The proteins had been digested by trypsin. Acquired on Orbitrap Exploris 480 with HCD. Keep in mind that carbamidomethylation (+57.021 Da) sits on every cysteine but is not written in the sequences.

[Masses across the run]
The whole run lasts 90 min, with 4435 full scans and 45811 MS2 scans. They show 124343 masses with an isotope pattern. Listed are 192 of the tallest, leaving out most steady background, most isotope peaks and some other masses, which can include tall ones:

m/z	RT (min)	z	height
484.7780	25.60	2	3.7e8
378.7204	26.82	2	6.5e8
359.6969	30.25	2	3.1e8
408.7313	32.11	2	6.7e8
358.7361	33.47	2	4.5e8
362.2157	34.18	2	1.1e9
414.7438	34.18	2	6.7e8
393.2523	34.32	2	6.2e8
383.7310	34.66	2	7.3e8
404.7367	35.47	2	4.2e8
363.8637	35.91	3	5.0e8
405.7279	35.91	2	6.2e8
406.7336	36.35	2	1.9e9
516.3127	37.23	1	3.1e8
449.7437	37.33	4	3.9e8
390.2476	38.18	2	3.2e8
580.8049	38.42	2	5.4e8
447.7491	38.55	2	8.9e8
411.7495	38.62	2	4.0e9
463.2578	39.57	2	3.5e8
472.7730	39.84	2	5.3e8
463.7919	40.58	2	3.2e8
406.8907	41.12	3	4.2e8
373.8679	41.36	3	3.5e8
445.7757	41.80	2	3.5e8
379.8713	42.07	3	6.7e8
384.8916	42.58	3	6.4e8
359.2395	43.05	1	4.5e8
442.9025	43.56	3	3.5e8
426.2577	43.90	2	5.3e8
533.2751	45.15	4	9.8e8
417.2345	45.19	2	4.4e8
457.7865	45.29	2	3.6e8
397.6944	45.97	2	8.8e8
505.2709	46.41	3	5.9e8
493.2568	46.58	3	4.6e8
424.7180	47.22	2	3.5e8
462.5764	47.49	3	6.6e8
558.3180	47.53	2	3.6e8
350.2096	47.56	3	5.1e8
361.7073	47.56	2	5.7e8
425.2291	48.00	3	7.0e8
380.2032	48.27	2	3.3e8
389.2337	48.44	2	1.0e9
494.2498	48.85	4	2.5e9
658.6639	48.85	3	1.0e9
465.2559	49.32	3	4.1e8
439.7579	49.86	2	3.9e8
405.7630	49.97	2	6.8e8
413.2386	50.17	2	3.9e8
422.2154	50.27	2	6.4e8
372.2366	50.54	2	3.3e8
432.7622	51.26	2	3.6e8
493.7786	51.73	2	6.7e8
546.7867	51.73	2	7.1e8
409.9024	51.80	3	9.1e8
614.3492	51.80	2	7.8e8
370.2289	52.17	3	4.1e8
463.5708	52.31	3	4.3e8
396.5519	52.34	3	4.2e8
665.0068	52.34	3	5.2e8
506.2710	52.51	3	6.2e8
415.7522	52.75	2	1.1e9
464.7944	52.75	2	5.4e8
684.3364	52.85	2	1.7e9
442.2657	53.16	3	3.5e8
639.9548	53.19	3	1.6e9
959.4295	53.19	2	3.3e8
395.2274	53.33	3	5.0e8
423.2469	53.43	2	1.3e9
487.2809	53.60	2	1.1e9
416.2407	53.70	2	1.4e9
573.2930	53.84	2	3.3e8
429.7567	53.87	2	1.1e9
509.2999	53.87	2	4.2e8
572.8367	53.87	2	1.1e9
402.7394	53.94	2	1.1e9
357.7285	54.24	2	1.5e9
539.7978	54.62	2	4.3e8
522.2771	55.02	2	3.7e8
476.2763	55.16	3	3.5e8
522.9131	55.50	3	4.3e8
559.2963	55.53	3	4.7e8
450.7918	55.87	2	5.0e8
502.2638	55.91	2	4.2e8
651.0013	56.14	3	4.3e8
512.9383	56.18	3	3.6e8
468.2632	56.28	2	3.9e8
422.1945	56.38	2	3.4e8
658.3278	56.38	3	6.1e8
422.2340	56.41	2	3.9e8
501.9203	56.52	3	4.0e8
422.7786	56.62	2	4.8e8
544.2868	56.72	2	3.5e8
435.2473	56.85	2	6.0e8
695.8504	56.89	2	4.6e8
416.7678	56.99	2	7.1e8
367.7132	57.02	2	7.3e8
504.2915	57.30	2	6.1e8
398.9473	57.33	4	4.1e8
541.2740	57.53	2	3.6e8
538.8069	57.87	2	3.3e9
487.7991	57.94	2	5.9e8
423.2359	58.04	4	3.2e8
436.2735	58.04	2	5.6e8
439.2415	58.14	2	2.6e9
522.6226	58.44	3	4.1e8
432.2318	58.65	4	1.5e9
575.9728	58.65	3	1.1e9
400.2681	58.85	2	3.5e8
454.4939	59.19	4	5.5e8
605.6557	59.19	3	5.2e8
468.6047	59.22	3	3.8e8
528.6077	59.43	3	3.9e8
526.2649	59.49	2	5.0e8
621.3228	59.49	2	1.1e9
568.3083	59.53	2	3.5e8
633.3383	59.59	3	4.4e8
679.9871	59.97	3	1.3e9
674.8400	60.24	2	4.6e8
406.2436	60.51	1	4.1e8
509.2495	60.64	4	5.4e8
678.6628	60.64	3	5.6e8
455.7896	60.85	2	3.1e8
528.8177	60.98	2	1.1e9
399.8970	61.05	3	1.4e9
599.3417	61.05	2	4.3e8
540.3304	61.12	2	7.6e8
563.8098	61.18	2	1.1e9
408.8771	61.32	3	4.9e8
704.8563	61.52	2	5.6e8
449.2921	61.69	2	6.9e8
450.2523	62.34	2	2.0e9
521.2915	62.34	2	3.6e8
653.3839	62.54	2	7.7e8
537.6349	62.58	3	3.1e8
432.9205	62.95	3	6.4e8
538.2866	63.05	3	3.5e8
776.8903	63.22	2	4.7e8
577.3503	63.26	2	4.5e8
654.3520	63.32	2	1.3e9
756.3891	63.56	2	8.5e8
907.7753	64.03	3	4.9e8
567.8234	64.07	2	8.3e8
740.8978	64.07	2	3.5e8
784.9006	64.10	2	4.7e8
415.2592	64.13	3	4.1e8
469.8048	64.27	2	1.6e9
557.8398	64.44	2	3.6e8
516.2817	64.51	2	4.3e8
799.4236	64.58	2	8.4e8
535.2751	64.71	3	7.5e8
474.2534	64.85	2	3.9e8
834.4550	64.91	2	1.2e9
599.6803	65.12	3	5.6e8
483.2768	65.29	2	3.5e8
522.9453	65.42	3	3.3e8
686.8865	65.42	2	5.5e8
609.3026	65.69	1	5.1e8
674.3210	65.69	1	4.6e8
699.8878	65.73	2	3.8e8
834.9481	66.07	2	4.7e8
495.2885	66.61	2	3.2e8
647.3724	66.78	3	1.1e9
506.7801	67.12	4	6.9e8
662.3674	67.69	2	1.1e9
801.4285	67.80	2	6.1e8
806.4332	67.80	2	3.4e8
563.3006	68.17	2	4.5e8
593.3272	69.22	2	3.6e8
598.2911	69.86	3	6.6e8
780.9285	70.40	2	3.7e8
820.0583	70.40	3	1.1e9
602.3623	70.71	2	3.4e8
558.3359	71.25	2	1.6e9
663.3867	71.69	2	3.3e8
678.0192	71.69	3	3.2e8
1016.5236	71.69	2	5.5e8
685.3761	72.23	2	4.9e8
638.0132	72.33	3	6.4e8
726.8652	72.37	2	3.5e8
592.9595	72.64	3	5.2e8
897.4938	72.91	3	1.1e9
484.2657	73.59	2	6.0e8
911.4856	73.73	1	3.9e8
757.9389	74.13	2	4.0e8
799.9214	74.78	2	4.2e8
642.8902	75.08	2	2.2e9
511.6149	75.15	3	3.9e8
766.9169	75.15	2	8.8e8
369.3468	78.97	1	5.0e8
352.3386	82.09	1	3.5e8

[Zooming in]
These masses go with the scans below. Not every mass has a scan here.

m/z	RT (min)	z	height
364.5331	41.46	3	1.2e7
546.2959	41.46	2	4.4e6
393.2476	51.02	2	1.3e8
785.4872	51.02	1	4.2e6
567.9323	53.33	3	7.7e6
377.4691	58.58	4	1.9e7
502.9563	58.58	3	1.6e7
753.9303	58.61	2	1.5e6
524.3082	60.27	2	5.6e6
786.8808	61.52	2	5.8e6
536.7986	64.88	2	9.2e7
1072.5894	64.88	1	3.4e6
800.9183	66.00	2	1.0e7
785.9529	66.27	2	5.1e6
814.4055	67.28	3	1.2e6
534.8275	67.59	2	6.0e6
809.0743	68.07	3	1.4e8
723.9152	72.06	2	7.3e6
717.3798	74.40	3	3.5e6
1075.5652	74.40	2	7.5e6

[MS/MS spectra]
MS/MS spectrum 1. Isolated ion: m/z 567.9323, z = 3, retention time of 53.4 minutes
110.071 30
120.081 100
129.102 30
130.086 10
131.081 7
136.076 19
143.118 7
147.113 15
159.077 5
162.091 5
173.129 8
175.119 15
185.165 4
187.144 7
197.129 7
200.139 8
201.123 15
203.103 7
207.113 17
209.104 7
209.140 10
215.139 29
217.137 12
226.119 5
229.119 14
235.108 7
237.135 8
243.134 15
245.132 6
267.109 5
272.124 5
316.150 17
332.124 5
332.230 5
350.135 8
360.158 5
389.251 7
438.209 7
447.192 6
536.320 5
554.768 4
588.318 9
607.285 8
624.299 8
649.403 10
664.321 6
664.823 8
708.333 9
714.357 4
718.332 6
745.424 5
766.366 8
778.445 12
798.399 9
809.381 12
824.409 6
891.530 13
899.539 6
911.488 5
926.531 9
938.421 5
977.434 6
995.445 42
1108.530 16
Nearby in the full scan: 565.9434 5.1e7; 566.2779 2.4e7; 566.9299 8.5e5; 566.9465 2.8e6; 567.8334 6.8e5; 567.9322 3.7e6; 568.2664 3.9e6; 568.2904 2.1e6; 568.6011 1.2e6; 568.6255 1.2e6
Peptide matches:
1. FSDLMIGETTCDGKK (confidence 99%)
Labelled peaks:
| m/z | ion |
|---|---|
| 147.113 | y1 |
| 332.230 | y3 |
| 607.285 | y5 |
| 708.333 | y6 |
| 809.381 | y7 |
| 938.421 | y8 |
| 995.445 | y9 |
| 1108.530 | y10 |
| 554.768 | y10^2+ |
| 235.108 | b2 |
| 350.135 | b3 |
| 129.102 | y1-H2O |
| 130.086 | y1-NH3 |
| 977.434 | y9-H2O |
| 332.124 | b3-H2O |
| 207.113 | a2 |
| 316.150 | int(SDL) |
| 360.158 | int(DLM) |
| 447.192 | int(SDLM) |
| 120.081 | immonium F |

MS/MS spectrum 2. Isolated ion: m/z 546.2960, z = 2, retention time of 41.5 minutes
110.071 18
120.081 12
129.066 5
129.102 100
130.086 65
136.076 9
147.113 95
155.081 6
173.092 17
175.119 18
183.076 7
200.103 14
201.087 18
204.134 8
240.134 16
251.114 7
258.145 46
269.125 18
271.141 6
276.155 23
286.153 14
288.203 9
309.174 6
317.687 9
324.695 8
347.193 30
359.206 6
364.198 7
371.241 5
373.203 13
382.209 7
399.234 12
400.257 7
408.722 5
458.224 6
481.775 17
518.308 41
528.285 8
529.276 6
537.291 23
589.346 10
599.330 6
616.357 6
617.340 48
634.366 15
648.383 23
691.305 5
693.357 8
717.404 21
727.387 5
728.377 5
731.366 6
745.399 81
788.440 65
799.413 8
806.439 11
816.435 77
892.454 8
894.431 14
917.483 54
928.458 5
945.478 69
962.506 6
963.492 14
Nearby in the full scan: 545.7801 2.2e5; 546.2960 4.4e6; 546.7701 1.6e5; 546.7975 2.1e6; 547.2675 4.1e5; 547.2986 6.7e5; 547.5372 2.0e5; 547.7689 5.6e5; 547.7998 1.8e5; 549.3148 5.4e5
Peptide matches:
1. ERLFAQAEK (confidence 99%)
Labelled peaks:
| m/z | ion |
|---|---|
| 147.113 | y1 |
| 276.155 | y2 |
| 347.193 | y3 |
| 693.357 | y6 |
| 806.439 | y7 |
| 481.775 | y8^2+ |
| 286.153 | b2 |
| 399.234 | b3 |
| 617.340 | b5 |
| 309.174 | b5^2+ |
| 745.399 | b6 |
| 373.203 | b6^2+ |
| 816.435 | b7 |
| 408.722 | b7^2+ |
| 945.478 | b8 |
| 129.102 | y1-H2O |
| 130.086 | y1-NH3 |
| 258.145 | y2-H2O |
| 458.224 | y4-NH3 |
| 269.125 | b2-NH3 |
| 382.209 | b3-NH3 |
| 529.276 | b4-NH3 |
| 599.330 | b5-H2O |
| 727.387 | b6-H2O |
| 728.377 | b6-NH3 |
| 364.198 | b6-H2O^2+ |
| 799.413 | b7-NH3 |
| 928.458 | b8-NH3 |
| 371.241 | a3 |
| 589.346 | a5 |
| 717.404 | a6 |
| 788.440 | a7 |
| 917.483 | a8 |
| 537.291 | p-H2O^2+ |
| 173.092 | int(AE-CO) |
| 183.076 | int(AE-H2O) |
| 200.103 | int(AQ) |
| 201.087 | int(AE) |
| 271.141 | int(AQA) |
| 120.081 | immonium F |

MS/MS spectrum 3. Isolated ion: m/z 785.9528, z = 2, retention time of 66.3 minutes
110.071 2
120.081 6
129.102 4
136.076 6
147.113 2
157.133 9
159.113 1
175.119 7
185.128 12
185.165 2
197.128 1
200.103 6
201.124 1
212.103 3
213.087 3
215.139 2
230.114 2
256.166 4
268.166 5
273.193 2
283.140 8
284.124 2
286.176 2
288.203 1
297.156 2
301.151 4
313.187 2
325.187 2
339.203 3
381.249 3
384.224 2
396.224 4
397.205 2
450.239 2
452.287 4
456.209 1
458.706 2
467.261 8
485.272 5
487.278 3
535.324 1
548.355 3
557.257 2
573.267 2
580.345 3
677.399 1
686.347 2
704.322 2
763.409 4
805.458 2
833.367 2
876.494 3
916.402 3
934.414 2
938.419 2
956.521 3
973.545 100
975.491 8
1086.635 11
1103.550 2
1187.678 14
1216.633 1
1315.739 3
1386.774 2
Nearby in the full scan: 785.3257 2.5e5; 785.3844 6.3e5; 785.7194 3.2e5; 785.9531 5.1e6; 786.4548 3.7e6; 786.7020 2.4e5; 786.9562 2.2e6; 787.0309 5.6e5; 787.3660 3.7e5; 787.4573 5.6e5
Peptide matches:
1. ALAQTIPAQEFIIR (confidence 99%)
Labelled peaks:
| m/z | ion |
|---|---|
| 175.119 | y1 |
| 288.203 | y2 |
| 548.355 | y4 |
| 677.399 | y5 |
| 805.458 | y6 |
| 876.494 | y7 |
| 973.545 | y8 |
| 487.278 | y8^2+ |
| 1086.635 | y9 |
| 1187.678 | y10 |
| 1315.739 | y11 |
| 1386.774 | y12 |
| 185.128 | b2 |
| 256.166 | b3 |
| 384.224 | b4 |
| 485.272 | b5 |
| 956.521 | y8-NH3 |
| 467.261 | b5-H2O |
| 580.345 | b6-H2O |
| 157.133 | a2 |
| 197.128 | int(TI-H2O) |
| 200.103 | int(AQ) |
| 212.103 | int(QT-H2O) |
| 215.139 | int(TI) |
| 230.114 | int(QT) |
| 283.140 | int(AQT-H2O) |
| 297.156 | int(PAQ) |
| 301.151 | int(AQT) |
| 313.187 | int(LAQ) |
| 573.267 | int(PAQEF) |
| 686.347 | int(PAQEFI) |
| 120.081 | immonium F |

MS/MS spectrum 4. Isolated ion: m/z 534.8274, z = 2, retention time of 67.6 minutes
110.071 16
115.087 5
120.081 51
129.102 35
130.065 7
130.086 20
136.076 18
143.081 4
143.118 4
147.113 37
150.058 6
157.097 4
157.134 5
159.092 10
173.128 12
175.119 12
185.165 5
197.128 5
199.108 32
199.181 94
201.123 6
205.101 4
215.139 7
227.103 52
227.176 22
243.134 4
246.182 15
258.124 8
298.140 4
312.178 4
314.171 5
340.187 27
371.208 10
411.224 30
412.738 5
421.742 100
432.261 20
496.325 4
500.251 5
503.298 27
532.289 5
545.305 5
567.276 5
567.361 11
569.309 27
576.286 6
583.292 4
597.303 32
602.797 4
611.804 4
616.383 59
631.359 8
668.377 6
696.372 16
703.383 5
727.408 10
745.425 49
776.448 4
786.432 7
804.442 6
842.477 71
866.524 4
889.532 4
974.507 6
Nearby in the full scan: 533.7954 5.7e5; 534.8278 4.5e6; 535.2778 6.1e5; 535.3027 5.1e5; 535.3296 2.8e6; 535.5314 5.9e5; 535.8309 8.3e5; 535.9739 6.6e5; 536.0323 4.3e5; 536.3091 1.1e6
Peptide matches:
1. LLPEIAWVK (confidence 99%)
Labelled peaks:
| m/z | ion |
|---|---|
| 147.113 | y1 |
| 246.182 | y2 |
| 432.261 | y3 |
| 503.298 | y4 |
| 616.383 | y5 |
| 745.425 | y6 |
| 842.477 | y7 |
| 421.742 | y7^2+ |
| 227.176 | b2 |
| 129.102 | y1-H2O |
| 130.086 | y1-NH3 |
| 727.408 | y6-H2O |
| 412.738 | y7-H2O^2+ |
| 199.181 | a2 |
| 199.108 | int(PE-CO) |
| 215.139 | int(EI-CO) |
| 227.103 | int(PE) |
| 243.134 | int(EI) |
| 258.124 | int(AW) |
| 314.171 | int(EIA) |
| 340.187 | int(LPE) |
| 371.208 | int(IAW) |
| 411.224 | int(PEIA) |
| 500.251 | int(EIAW) |
| 597.303 | int(PEIAW) |
| 696.372 | int(PEIAWV) |
| 159.092 | immonium W |

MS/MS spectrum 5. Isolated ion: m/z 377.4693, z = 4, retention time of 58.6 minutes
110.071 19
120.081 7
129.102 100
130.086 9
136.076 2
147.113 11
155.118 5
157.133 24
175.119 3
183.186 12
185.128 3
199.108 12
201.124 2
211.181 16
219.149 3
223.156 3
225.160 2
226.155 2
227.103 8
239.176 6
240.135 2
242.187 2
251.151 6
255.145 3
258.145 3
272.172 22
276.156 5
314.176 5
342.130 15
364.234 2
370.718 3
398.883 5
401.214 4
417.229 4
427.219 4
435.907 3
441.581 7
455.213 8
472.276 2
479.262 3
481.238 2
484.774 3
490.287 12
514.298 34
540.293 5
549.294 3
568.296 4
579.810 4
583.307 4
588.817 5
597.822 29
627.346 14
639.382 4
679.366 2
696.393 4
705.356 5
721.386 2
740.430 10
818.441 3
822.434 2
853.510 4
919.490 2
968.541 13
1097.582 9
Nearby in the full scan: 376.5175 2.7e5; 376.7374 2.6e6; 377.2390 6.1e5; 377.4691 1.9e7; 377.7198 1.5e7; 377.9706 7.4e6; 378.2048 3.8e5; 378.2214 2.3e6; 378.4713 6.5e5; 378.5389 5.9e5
Peptide matches:
1. AIKPEDILHLTEK (confidence 99%)
Labelled peaks:
| m/z | ion |
|---|---|
| 147.113 | y1 |
| 276.156 | y2 |
| 490.287 | y4 |
| 627.346 | y5 |
| 314.176 | y5^2+ |
| 740.430 | y6 |
| 370.718 | y6^2+ |
| 853.510 | y7 |
| 968.541 | y8 |
| 484.774 | y8^2+ |
| 1097.582 | y9 |
| 549.294 | y9^2+ |
| 597.822 | y10^2+ |
| 398.883 | y10^3+ |
| 441.581 | y11^3+ |
| 185.128 | b2 |
| 129.102 | y1-H2O |
| 130.086 | y1-NH3 |
| 258.145 | y2-H2O |
| 472.276 | y4-H2O |
| 540.293 | y9-H2O^2+ |
| 588.817 | y10-H2O^2+ |
| 157.133 | a2 |
| 342.130 | int(PED) |
| 364.234 | int(ILH) |
| 455.213 | int(PEDI) |
| 479.262 | int(DILH) |
| 481.238 | int(HLTE) |
| 568.296 | int(PEDIL) |
| 705.356 | int(PEDILH) |
| 110.071 | immonium H |

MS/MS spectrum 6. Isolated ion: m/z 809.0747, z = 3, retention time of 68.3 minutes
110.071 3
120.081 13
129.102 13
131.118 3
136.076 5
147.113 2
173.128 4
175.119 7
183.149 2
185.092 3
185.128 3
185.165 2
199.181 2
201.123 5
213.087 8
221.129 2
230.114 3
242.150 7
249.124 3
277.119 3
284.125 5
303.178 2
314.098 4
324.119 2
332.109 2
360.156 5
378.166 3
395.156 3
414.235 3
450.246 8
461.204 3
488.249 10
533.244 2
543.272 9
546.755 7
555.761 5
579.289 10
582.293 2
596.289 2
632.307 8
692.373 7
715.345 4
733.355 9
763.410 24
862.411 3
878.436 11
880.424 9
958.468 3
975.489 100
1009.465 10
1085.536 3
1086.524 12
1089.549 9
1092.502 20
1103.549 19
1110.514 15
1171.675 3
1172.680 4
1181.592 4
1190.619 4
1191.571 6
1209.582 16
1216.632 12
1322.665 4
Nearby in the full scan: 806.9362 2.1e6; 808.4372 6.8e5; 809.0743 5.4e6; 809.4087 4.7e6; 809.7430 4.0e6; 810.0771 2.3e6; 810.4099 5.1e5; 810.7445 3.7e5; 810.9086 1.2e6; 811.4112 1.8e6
Peptide matches:
1. KMGDTVTFETVIQPDALEFQR (confidence 99%)
Labelled peaks:
| m/z | ion |
|---|---|
| 175.119 | y1 |
| 303.178 | y2 |
| 450.246 | y3 |
| 579.289 | y4 |
| 692.373 | y5 |
| 763.410 | y6 |
| 878.436 | y7 |
| 975.489 | y8 |
| 488.249 | y8^2+ |
| 1103.549 | y9 |
| 1216.632 | y10 |
| 533.244 | b5 |
| 632.307 | b6 |
| 733.355 | b7 |
| 880.424 | b8 |
| 1009.465 | b9 |
| 1110.514 | b10 |
| 555.761 | b10^2+ |
| 1209.582 | b11 |
| 1322.665 | b12 |
| 958.468 | y8-NH3 |
| 1085.536 | y9-H2O |
| 1086.524 | y9-NH3 |
| 543.272 | y9-H2O^2+ |
| 715.345 | b7-H2O |
| 862.411 | b8-H2O |
| 1092.502 | b10-H2O |
| 546.755 | b10-H2O^2+ |
| 1191.571 | b11-H2O |
| 596.289 | b11-H2O^2+ |
| 1181.592 | a11 |
| 173.128 | int(TV-CO) |
| 185.092 | int(PD-CO) |
| 185.128 | int(AL) |
| 201.123 | int(TV) |
| 213.087 | int(PD) |
| 221.129 | int(TF-CO) |
| 242.150 | int(IQ) |
| 249.124 | int(TF) |
| 277.119 | int(FE) |
| 284.125 | int(PDA) |
| 360.156 | int(TFE-H2O) |
| 378.166 | int(TFE) |
| 120.081 | immonium F |

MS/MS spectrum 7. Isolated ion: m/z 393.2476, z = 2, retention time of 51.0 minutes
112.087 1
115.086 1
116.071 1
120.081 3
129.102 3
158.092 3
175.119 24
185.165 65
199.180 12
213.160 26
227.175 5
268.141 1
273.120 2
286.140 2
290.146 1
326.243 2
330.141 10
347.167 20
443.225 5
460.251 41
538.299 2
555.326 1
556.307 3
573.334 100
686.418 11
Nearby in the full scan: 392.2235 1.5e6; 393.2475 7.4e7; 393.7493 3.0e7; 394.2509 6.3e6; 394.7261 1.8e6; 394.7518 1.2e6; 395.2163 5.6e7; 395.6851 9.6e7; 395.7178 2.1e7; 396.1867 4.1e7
Peptide matches:
1. VIIIGDR (confidence 99%)
Labelled peaks:
| m/z | ion |
|---|---|
| 175.119 | y1 |
| 290.146 | y2 |
| 347.167 | y3 |
| 460.251 | y4 |
| 573.334 | y5 |
| 686.418 | y6 |
| 213.160 | b2 |
| 326.243 | b3 |
| 158.092 | y1-NH3 |
| 273.120 | y2-NH3 |
| 330.141 | y3-NH3 |
| 443.225 | y4-NH3 |
| 555.326 | y5-H2O |
| 556.307 | y5-NH3 |
| 185.165 | a2 |
| 199.180 | int(II-CO) |
| 227.175 | int(II) |
| 286.140 | int(IGD) |
| 112.087 | immonium R-NH3 |

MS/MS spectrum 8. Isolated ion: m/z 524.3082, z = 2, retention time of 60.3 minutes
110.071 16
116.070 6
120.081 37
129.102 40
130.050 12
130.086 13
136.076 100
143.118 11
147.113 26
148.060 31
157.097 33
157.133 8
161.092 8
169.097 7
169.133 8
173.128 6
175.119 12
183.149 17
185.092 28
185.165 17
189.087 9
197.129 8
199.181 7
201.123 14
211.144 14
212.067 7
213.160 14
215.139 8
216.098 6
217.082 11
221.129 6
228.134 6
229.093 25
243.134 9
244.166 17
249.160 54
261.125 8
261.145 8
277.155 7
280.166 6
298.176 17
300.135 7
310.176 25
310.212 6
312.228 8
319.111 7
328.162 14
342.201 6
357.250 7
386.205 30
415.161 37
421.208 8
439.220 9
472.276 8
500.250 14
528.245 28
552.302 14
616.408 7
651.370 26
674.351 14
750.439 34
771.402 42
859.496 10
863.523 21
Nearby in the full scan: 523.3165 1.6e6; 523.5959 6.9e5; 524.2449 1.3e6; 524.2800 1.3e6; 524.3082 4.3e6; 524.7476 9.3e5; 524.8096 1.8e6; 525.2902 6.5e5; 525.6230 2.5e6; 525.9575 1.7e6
Peptide matches:
1. SPLVVLEYK (confidence 99%)
Labelled peaks:
| m/z | ion |
|---|---|
| 147.113 | y1 |
| 310.176 | y2 |
| 439.220 | y3 |
| 552.302 | y4 |
| 651.370 | y5 |
| 750.439 | y6 |
| 863.523 | y7 |
| 185.092 | b2 |
| 298.176 | b3 |
| 129.102 | y1-H2O |
| 130.086 | y1-NH3 |
| 421.208 | y3-H2O |
| 472.276 | y8-NH3^2+ |
| 280.166 | b3-H2O |
| 157.097 | a2 |
| 310.212 | int(PLV) |
| 312.228 | int(LVV) |
| 342.201 | int(VLE) |
| 136.076 | immonium Y |

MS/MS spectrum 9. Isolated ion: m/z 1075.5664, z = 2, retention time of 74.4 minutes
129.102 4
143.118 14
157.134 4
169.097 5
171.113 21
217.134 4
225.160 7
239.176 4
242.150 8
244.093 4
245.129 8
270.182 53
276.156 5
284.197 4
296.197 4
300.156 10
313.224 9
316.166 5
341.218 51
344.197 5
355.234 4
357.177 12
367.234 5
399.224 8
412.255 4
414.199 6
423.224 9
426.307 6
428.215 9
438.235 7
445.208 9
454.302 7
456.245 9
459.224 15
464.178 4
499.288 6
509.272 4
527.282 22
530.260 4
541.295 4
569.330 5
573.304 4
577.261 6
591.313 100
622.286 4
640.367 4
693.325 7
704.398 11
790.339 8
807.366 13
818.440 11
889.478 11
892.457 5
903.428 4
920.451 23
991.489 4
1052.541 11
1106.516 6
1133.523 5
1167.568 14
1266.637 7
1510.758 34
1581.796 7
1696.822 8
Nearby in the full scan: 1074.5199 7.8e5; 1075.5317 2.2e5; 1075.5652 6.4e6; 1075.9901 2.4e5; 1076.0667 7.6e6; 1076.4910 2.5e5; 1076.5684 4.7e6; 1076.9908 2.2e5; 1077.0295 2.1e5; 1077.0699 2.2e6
Peptide matches:
1. GIVAIDAPFVDYANIPAFEK (confidence 99%)
Labelled peaks:
| m/z | ion |
|---|---|
| 276.156 | y2 |
| 423.224 | y3 |
| 591.313 | y5 |
| 704.398 | y6 |
| 818.440 | y7 |
| 889.478 | y8 |
| 1052.541 | y9 |
| 1167.568 | y10 |
| 1266.637 | y11 |
| 1510.758 | y13 |
| 1581.796 | y14 |
| 1696.822 | y15 |
| 171.113 | b2 |
| 270.182 | b3 |
| 341.218 | b4 |
| 454.302 | b5 |
| 569.330 | b6 |
| 640.367 | b7 |
| 129.102 | y1-H2O |
| 573.304 | y5-H2O |
| 143.118 | a2 |
| 313.224 | a4 |
| 426.307 | a5 |
| 169.097 | int(AP) |
| 217.134 | int(PF-CO) |
| 245.129 | int(PF) |
| 284.197 | int(IVA) |
| 300.156 | int(AID) |
| 316.166 | int(APF) |
| 344.197 | int(PFV) |
| 399.224 | int(VAID) |
| 445.208 | int(PAFE) |
| 459.224 | int(PFVD) |
| 464.178 | int(DYAN) |
| 622.286 | int(PFVDY) |
| 693.325 | int(PFVDYA) |

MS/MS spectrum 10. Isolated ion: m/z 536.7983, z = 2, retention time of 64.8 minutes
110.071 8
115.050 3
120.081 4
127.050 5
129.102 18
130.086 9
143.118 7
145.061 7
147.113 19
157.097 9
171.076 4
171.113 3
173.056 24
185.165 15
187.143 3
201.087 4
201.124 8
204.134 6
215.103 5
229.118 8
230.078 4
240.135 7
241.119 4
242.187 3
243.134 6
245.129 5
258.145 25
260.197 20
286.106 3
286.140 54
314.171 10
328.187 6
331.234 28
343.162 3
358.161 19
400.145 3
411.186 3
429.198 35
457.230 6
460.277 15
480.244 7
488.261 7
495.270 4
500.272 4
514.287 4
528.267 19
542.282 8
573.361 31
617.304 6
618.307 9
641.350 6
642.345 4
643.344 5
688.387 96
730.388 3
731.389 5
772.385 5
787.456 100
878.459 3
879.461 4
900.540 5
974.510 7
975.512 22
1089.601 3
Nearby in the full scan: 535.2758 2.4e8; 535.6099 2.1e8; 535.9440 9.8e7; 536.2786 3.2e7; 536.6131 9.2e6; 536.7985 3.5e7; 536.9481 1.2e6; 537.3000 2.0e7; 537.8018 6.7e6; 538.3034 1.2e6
Peptide matches:
1. DGLVDLEALK (confidence 99%)
Labelled peaks:
| m/z | ion |
|---|---|
| 147.113 | y1 |
| 260.197 | y2 |
| 331.234 | y3 |
| 460.277 | y4 |
| 573.361 | y5 |
| 688.387 | y6 |
| 787.456 | y7 |
| 900.540 | y8 |
| 173.056 | b2 |
| 286.140 | b3 |
| 129.102 | y1-H2O |
| 130.086 | y1-NH3 |
| 242.187 | y2-H2O |
| 145.061 | a2 |
| 258.145 | a3 |
| 143.118 | int(GL-CO) |
| 171.113 | int(GL) |
| 201.087 | int(EA) |
| 201.124 | int(DL-CO) |
| 215.103 | int(VD) |
| 229.118 | int(DL) |
| 243.134 | int(LE) |
| 314.171 | int(LEA) |
| 328.187 | int(LVD) |
| 358.161 | int(DLE) |
| 429.198 | int(DLEA) |
| 457.230 | int(VDLE) |
Likely also present: VGGDSTLPFLHFEGK, 3+, precursor 535.28. Ions: b2 157.097, y2 204.134, y4 480.244, y5 617.304, y6 730.388, y8 974.510

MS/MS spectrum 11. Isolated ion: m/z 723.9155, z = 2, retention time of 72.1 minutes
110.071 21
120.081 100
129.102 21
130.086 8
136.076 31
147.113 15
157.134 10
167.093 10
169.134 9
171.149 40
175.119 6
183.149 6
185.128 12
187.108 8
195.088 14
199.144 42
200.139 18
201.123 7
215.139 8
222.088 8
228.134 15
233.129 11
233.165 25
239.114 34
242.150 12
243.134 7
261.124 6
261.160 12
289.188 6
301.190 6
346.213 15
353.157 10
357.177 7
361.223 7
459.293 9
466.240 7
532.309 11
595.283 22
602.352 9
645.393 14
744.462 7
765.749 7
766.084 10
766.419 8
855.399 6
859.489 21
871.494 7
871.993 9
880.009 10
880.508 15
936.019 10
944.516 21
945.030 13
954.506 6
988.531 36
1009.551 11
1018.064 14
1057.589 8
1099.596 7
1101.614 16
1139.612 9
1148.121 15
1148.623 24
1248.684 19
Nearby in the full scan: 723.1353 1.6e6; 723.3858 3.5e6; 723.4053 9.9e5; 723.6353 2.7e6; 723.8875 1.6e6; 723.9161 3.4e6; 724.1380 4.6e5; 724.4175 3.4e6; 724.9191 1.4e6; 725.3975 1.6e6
Peptide matches:
1. VVFLEDVLNTAVK (confidence 99%)
Labelled peaks:
| m/z | ion |
|---|---|
| 147.113 | y1 |
| 532.309 | y5 |
| 645.393 | y6 |
| 744.462 | y7 |
| 859.489 | y8 |
| 988.531 | y9 |
| 1101.614 | y10 |
| 1248.684 | y11 |
| 199.144 | b2 |
| 346.213 | b3 |
| 459.293 | b4 |
| 129.102 | y1-H2O |
| 130.086 | y1-NH3 |
| 171.149 | a2 |
| 120.081 | immonium F |

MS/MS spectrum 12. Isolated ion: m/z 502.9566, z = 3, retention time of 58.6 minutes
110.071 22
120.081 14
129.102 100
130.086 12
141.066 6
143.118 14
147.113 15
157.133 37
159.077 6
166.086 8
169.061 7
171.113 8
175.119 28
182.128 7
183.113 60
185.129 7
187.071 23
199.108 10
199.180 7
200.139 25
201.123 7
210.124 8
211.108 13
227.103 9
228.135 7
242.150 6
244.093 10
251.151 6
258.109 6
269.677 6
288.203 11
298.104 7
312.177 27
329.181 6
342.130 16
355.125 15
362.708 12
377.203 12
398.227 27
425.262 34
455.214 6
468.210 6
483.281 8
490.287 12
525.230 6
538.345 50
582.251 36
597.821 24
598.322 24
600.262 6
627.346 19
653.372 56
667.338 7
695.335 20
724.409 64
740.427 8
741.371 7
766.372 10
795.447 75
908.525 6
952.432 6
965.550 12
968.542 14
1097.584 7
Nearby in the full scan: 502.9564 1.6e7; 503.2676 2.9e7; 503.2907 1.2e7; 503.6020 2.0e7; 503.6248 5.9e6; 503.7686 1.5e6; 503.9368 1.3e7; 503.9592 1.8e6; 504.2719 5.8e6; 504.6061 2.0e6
Same neutral mass as scan 5, in a different charge state and at about the same time. Recurring here: scan 5's b2, y1, y4, y5, y6, y8, y9 and y10^2+.
Peptide matches:
1. AIKPEDILHLTEK (confidence 99%)
Labelled peaks:
| m/z | ion |
|---|---|
| 147.113 | y1 |
| 377.203 | y3 |
| 490.287 | y4 |
| 627.346 | y5 |
| 740.427 | y6 |
| 968.542 | y8 |
| 1097.584 | y9 |
| 597.821 | y10^2+ |
| 185.129 | b2 |
| 129.102 | y1-H2O |
| 130.086 | y1-NH3 |
| 157.133 | a2 |
| 110.071 | immonium H |
| 598.322 | y10^2+ 13C |

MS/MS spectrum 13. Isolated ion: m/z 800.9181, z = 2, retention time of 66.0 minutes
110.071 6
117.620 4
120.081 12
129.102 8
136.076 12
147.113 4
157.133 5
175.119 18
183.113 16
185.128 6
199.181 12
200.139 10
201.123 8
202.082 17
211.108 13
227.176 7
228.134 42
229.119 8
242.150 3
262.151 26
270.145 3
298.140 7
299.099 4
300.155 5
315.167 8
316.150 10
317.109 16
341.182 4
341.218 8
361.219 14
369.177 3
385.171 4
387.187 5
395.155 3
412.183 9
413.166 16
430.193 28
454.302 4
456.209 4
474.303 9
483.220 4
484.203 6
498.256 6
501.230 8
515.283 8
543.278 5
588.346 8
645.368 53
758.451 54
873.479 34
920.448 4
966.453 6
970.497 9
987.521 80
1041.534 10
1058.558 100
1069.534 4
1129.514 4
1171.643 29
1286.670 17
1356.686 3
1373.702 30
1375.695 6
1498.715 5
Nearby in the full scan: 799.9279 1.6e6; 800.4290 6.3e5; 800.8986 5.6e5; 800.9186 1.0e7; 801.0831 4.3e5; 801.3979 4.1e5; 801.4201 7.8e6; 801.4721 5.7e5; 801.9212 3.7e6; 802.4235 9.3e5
Peptide matches:
1. LNSDLANDLGNLVSR (confidence 99%)
Labelled peaks:
| m/z | ion |
|---|---|
| 175.119 | y1 |
| 262.151 | y2 |
| 361.219 | y3 |
| 474.303 | y4 |
| 588.346 | y5 |
| 645.368 | y6 |
| 758.451 | y7 |
| 873.479 | y8 |
| 987.521 | y9 |
| 1058.558 | y10 |
| 1171.643 | y11 |
| 1286.670 | y12 |
| 1373.702 | y13 |
| 228.134 | b2 |
| 315.167 | b3 |
| 430.193 | b4 |
| 543.278 | b5 |
| 970.497 | y9-NH3 |
| 1041.534 | y10-NH3 |
| 1356.686 | y13-NH3 |
| 211.108 | b2-NH3 |
| 298.140 | b3-NH3 |
| 412.183 | b4-H2O |
| 413.166 | b4-NH3 |
| 200.139 | a2 |
| 515.283 | a5 |
| 157.133 | int(LA-CO) |
| 185.128 | int(LA) |
| 201.123 | int(DL-CO) |
| 202.082 | int(NS) |
| 229.119 | int(DL) |
| 299.099 | int(NSD-H2O) |
| 300.155 | int(DLA) |
| 316.150 | int(SDL) |
| 317.109 | int(NSD) |
| 387.187 | int(SDLA) |

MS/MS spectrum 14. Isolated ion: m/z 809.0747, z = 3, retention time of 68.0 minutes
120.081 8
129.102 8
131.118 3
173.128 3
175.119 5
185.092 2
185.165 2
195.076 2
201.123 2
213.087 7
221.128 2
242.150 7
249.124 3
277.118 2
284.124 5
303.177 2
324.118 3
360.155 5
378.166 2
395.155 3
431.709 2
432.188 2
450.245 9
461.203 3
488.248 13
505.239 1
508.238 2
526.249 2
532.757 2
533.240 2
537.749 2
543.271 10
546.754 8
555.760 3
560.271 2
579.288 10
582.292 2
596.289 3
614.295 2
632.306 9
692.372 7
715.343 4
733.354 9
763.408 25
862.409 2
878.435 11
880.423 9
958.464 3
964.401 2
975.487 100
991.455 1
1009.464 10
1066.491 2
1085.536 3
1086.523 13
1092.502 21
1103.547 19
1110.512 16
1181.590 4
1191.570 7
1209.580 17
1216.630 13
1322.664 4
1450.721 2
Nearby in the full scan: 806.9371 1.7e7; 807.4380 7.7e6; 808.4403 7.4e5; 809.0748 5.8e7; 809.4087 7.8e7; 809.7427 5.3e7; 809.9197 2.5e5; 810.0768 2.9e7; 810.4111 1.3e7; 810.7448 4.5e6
The same precursor as scan 6 and at about the same time. Shared peaks include scan 6's y4, y5, y6, y7, y8, y8^2+, y9 and y10.
Peptide matches:
1. KMGDTVTFETVIQPDALEFQR (confidence 99%)
Labelled peaks:
| m/z | ion |
|---|---|
| 175.119 | y1 |
| 303.177 | y2 |
| 450.245 | y3 |
| 579.288 | y4 |
| 692.372 | y5 |
| 763.408 | y6 |
| 878.435 | y7 |
| 975.487 | y8 |
| 488.248 | y8^2+ |
| 1103.547 | y9 |
| 1216.630 | y10 |
| 432.188 | b4 |
| 533.240 | b5 |
| 632.306 | b6 |
| 733.354 | b7 |
| 880.423 | b8 |
| 1009.464 | b9 |
| 505.239 | b9^2+ |
| 1110.512 | b10 |
| 555.760 | b10^2+ |
| 1209.580 | b11 |
| 1322.664 | b12 |
| 1450.721 | b13 |
| 958.464 | y8-NH3 |
| 1085.536 | y9-H2O |
| 1086.523 | y9-NH3 |
| 543.271 | y9-H2O^2+ |
| 614.295 | b6-H2O |
| 715.343 | b7-H2O |
| 862.409 | b8-H2O |
| 431.709 | b8-H2O^2+ |
| 991.455 | b9-H2O |
| 1092.502 | b10-H2O |
| 546.754 | b10-H2O^2+ |
| 1191.570 | b11-H2O |
| 596.289 | b11-H2O^2+ |
| 1181.590 | a11 |
| 173.128 | int(TV-CO) |
| 185.092 | int(PD-CO) |
| 201.123 | int(TV) |
| 213.087 | int(PD) |
| 221.128 | int(TF-CO) |
| 242.150 | int(IQ) |
| 249.124 | int(TF) |
| 277.118 | int(FE) |
| 284.124 | int(PDA) |
| 360.155 | int(TFE-H2O) |
| 378.166 | int(TFE) |
| 526.249 | int(PDALE) |
| 120.081 | immonium F |

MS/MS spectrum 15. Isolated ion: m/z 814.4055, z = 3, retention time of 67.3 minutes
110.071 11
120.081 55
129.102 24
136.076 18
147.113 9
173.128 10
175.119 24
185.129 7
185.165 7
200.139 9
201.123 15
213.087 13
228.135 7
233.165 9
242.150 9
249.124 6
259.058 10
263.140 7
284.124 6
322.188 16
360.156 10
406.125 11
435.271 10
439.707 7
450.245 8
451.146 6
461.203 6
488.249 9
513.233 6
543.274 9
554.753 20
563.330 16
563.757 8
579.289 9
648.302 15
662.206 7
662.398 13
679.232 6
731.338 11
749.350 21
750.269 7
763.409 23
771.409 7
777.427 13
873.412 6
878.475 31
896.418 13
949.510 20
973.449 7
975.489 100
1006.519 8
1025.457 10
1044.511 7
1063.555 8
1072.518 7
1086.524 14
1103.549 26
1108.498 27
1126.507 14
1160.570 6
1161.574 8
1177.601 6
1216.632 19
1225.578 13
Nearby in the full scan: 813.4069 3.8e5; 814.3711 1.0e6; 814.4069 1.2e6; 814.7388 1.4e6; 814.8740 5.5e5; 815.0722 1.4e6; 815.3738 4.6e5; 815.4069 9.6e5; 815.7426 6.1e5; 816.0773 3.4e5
Compared with scan 6, the neutral mass is about 15.99 Da heavier. Recurring here: that scan's y1, y3, y4, y6, y8, y8^2+, y9 and y10. Moved by the same mass: that scan's b6 to 648.302, b7 to 749.350, b8 to 896.418, b9 to 1025.457, b10 to 1126.507.
Peptide matches:
1. KM[+15.9949]GDTVTFETVIQPDALEFQR (confidence 99%)
Labelled peaks:
| m/z | ion |
|---|---|
| 175.119 | y1 |
| 450.245 | y3 |
| 579.289 | y4 |
| 763.409 | y6 |
| 975.489 | y8 |
| 488.249 | y8^2+ |
| 1103.549 | y9 |
| 1216.632 | y10 |
| 648.302 | b6 |
| 749.350 | b7 |
| 896.418 | b8 |
| 1025.457 | b9 |
| 513.233 | b9^2+ |
| 1126.507 | b10 |
| 563.757 | b10^2+ |
| 1225.578 | b11 |
| 1086.524 | y9-NH3 |
| 543.274 | y9-H2O^2+ |
| 731.338 | b7-H2O |
| 439.707 | b8-H2O^2+ |
| 1108.498 | b10-H2O |
| 554.753 | b10-H2O^2+ |
| 1161.574 | b11-CH4SO |
| 173.128 | int(TV-CO) |
| 185.129 | int(AL) |
| 201.123 | int(TV) |
| 213.087 | int(PD) |
| 242.150 | int(IQ) |
| 249.124 | int(TF) |
| 284.124 | int(PDA) |
| 120.081 | immonium F |

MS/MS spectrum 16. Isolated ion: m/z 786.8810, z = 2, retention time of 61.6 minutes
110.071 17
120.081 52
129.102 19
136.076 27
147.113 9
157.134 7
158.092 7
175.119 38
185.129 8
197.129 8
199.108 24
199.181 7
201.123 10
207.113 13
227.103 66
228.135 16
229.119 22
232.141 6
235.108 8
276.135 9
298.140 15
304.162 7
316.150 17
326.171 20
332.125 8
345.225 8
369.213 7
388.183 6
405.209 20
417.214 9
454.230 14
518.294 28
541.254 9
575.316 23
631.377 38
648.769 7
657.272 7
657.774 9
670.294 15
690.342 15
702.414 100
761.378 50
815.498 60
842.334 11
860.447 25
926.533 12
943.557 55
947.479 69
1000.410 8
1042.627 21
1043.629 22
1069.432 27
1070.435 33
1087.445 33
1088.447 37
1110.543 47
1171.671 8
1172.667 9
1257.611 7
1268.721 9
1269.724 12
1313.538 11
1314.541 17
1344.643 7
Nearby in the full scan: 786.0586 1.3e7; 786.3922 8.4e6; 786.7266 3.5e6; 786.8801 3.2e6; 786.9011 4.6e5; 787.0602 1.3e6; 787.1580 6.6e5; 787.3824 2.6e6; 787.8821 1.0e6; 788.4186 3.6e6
Peptide matches:
1. LDSFYSVADTEIGR (confidence 99%)
Labelled peaks:
| m/z | ion |
|---|---|
| 175.119 | y1 |
| 232.141 | y2 |
| 345.225 | y3 |
| 575.316 | y5 |
| 690.342 | y6 |
| 761.378 | y7 |
| 860.447 | y8 |
| 947.479 | y9 |
| 1110.543 | y10 |
| 1257.611 | y11 |
| 1344.643 | y12 |
| 229.119 | b2 |
| 316.150 | b3 |
| 158.092 | y1-NH3 |
| 298.140 | b3-H2O |
| 201.123 | a2 |
| 120.081 | immonium F |
| 136.076 | immonium Y |
Likely also present: FQQHEGDTGSPEVQIALLTER, 3+, precursor 785.72. Ions: b2 276.135, y2 304.162, y3 405.209, y4 518.294, b4 541.254, y5 631.377, b5 670.294, y6 702.414, y7 815.498, y8 943.557, b9 1000.410, y9 1042.627, b10 1087.445, y10 1171.671, y11 1268.721, b12 1313.538

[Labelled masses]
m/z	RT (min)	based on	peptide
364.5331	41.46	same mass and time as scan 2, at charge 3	ERLFAQAEK
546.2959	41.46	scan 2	ERLFAQAEK
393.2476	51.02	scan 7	VIIIGDR
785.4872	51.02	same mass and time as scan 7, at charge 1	VIIIGDR
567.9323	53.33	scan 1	FSDLMIGETTCDGKK
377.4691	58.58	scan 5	AIKPEDILHLTEK
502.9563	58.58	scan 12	AIKPEDILHLTEK
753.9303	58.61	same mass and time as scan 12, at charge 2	AIKPEDILHLTEK
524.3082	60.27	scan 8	SPLVVLEYK
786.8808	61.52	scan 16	LDSFYSVADTEIGR
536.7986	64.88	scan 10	DGLVDLEALK
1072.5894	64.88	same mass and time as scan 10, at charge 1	DGLVDLEALK
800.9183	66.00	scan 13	LNSDLANDLGNLVSR
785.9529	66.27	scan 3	ALAQTIPAQEFIIR
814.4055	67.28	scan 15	KM[+15.9949]GDTVTFETVIQPDALEFQR
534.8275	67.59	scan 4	LLPEIAWVK
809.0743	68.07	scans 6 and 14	KMGDTVTFETVIQPDALEFQR
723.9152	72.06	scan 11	VVFLEDVLNTAVK
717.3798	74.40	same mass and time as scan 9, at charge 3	GIVAIDAPFVDYANIPAFEK
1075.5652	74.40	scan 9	GIVAIDAPFVDYANIPAFEK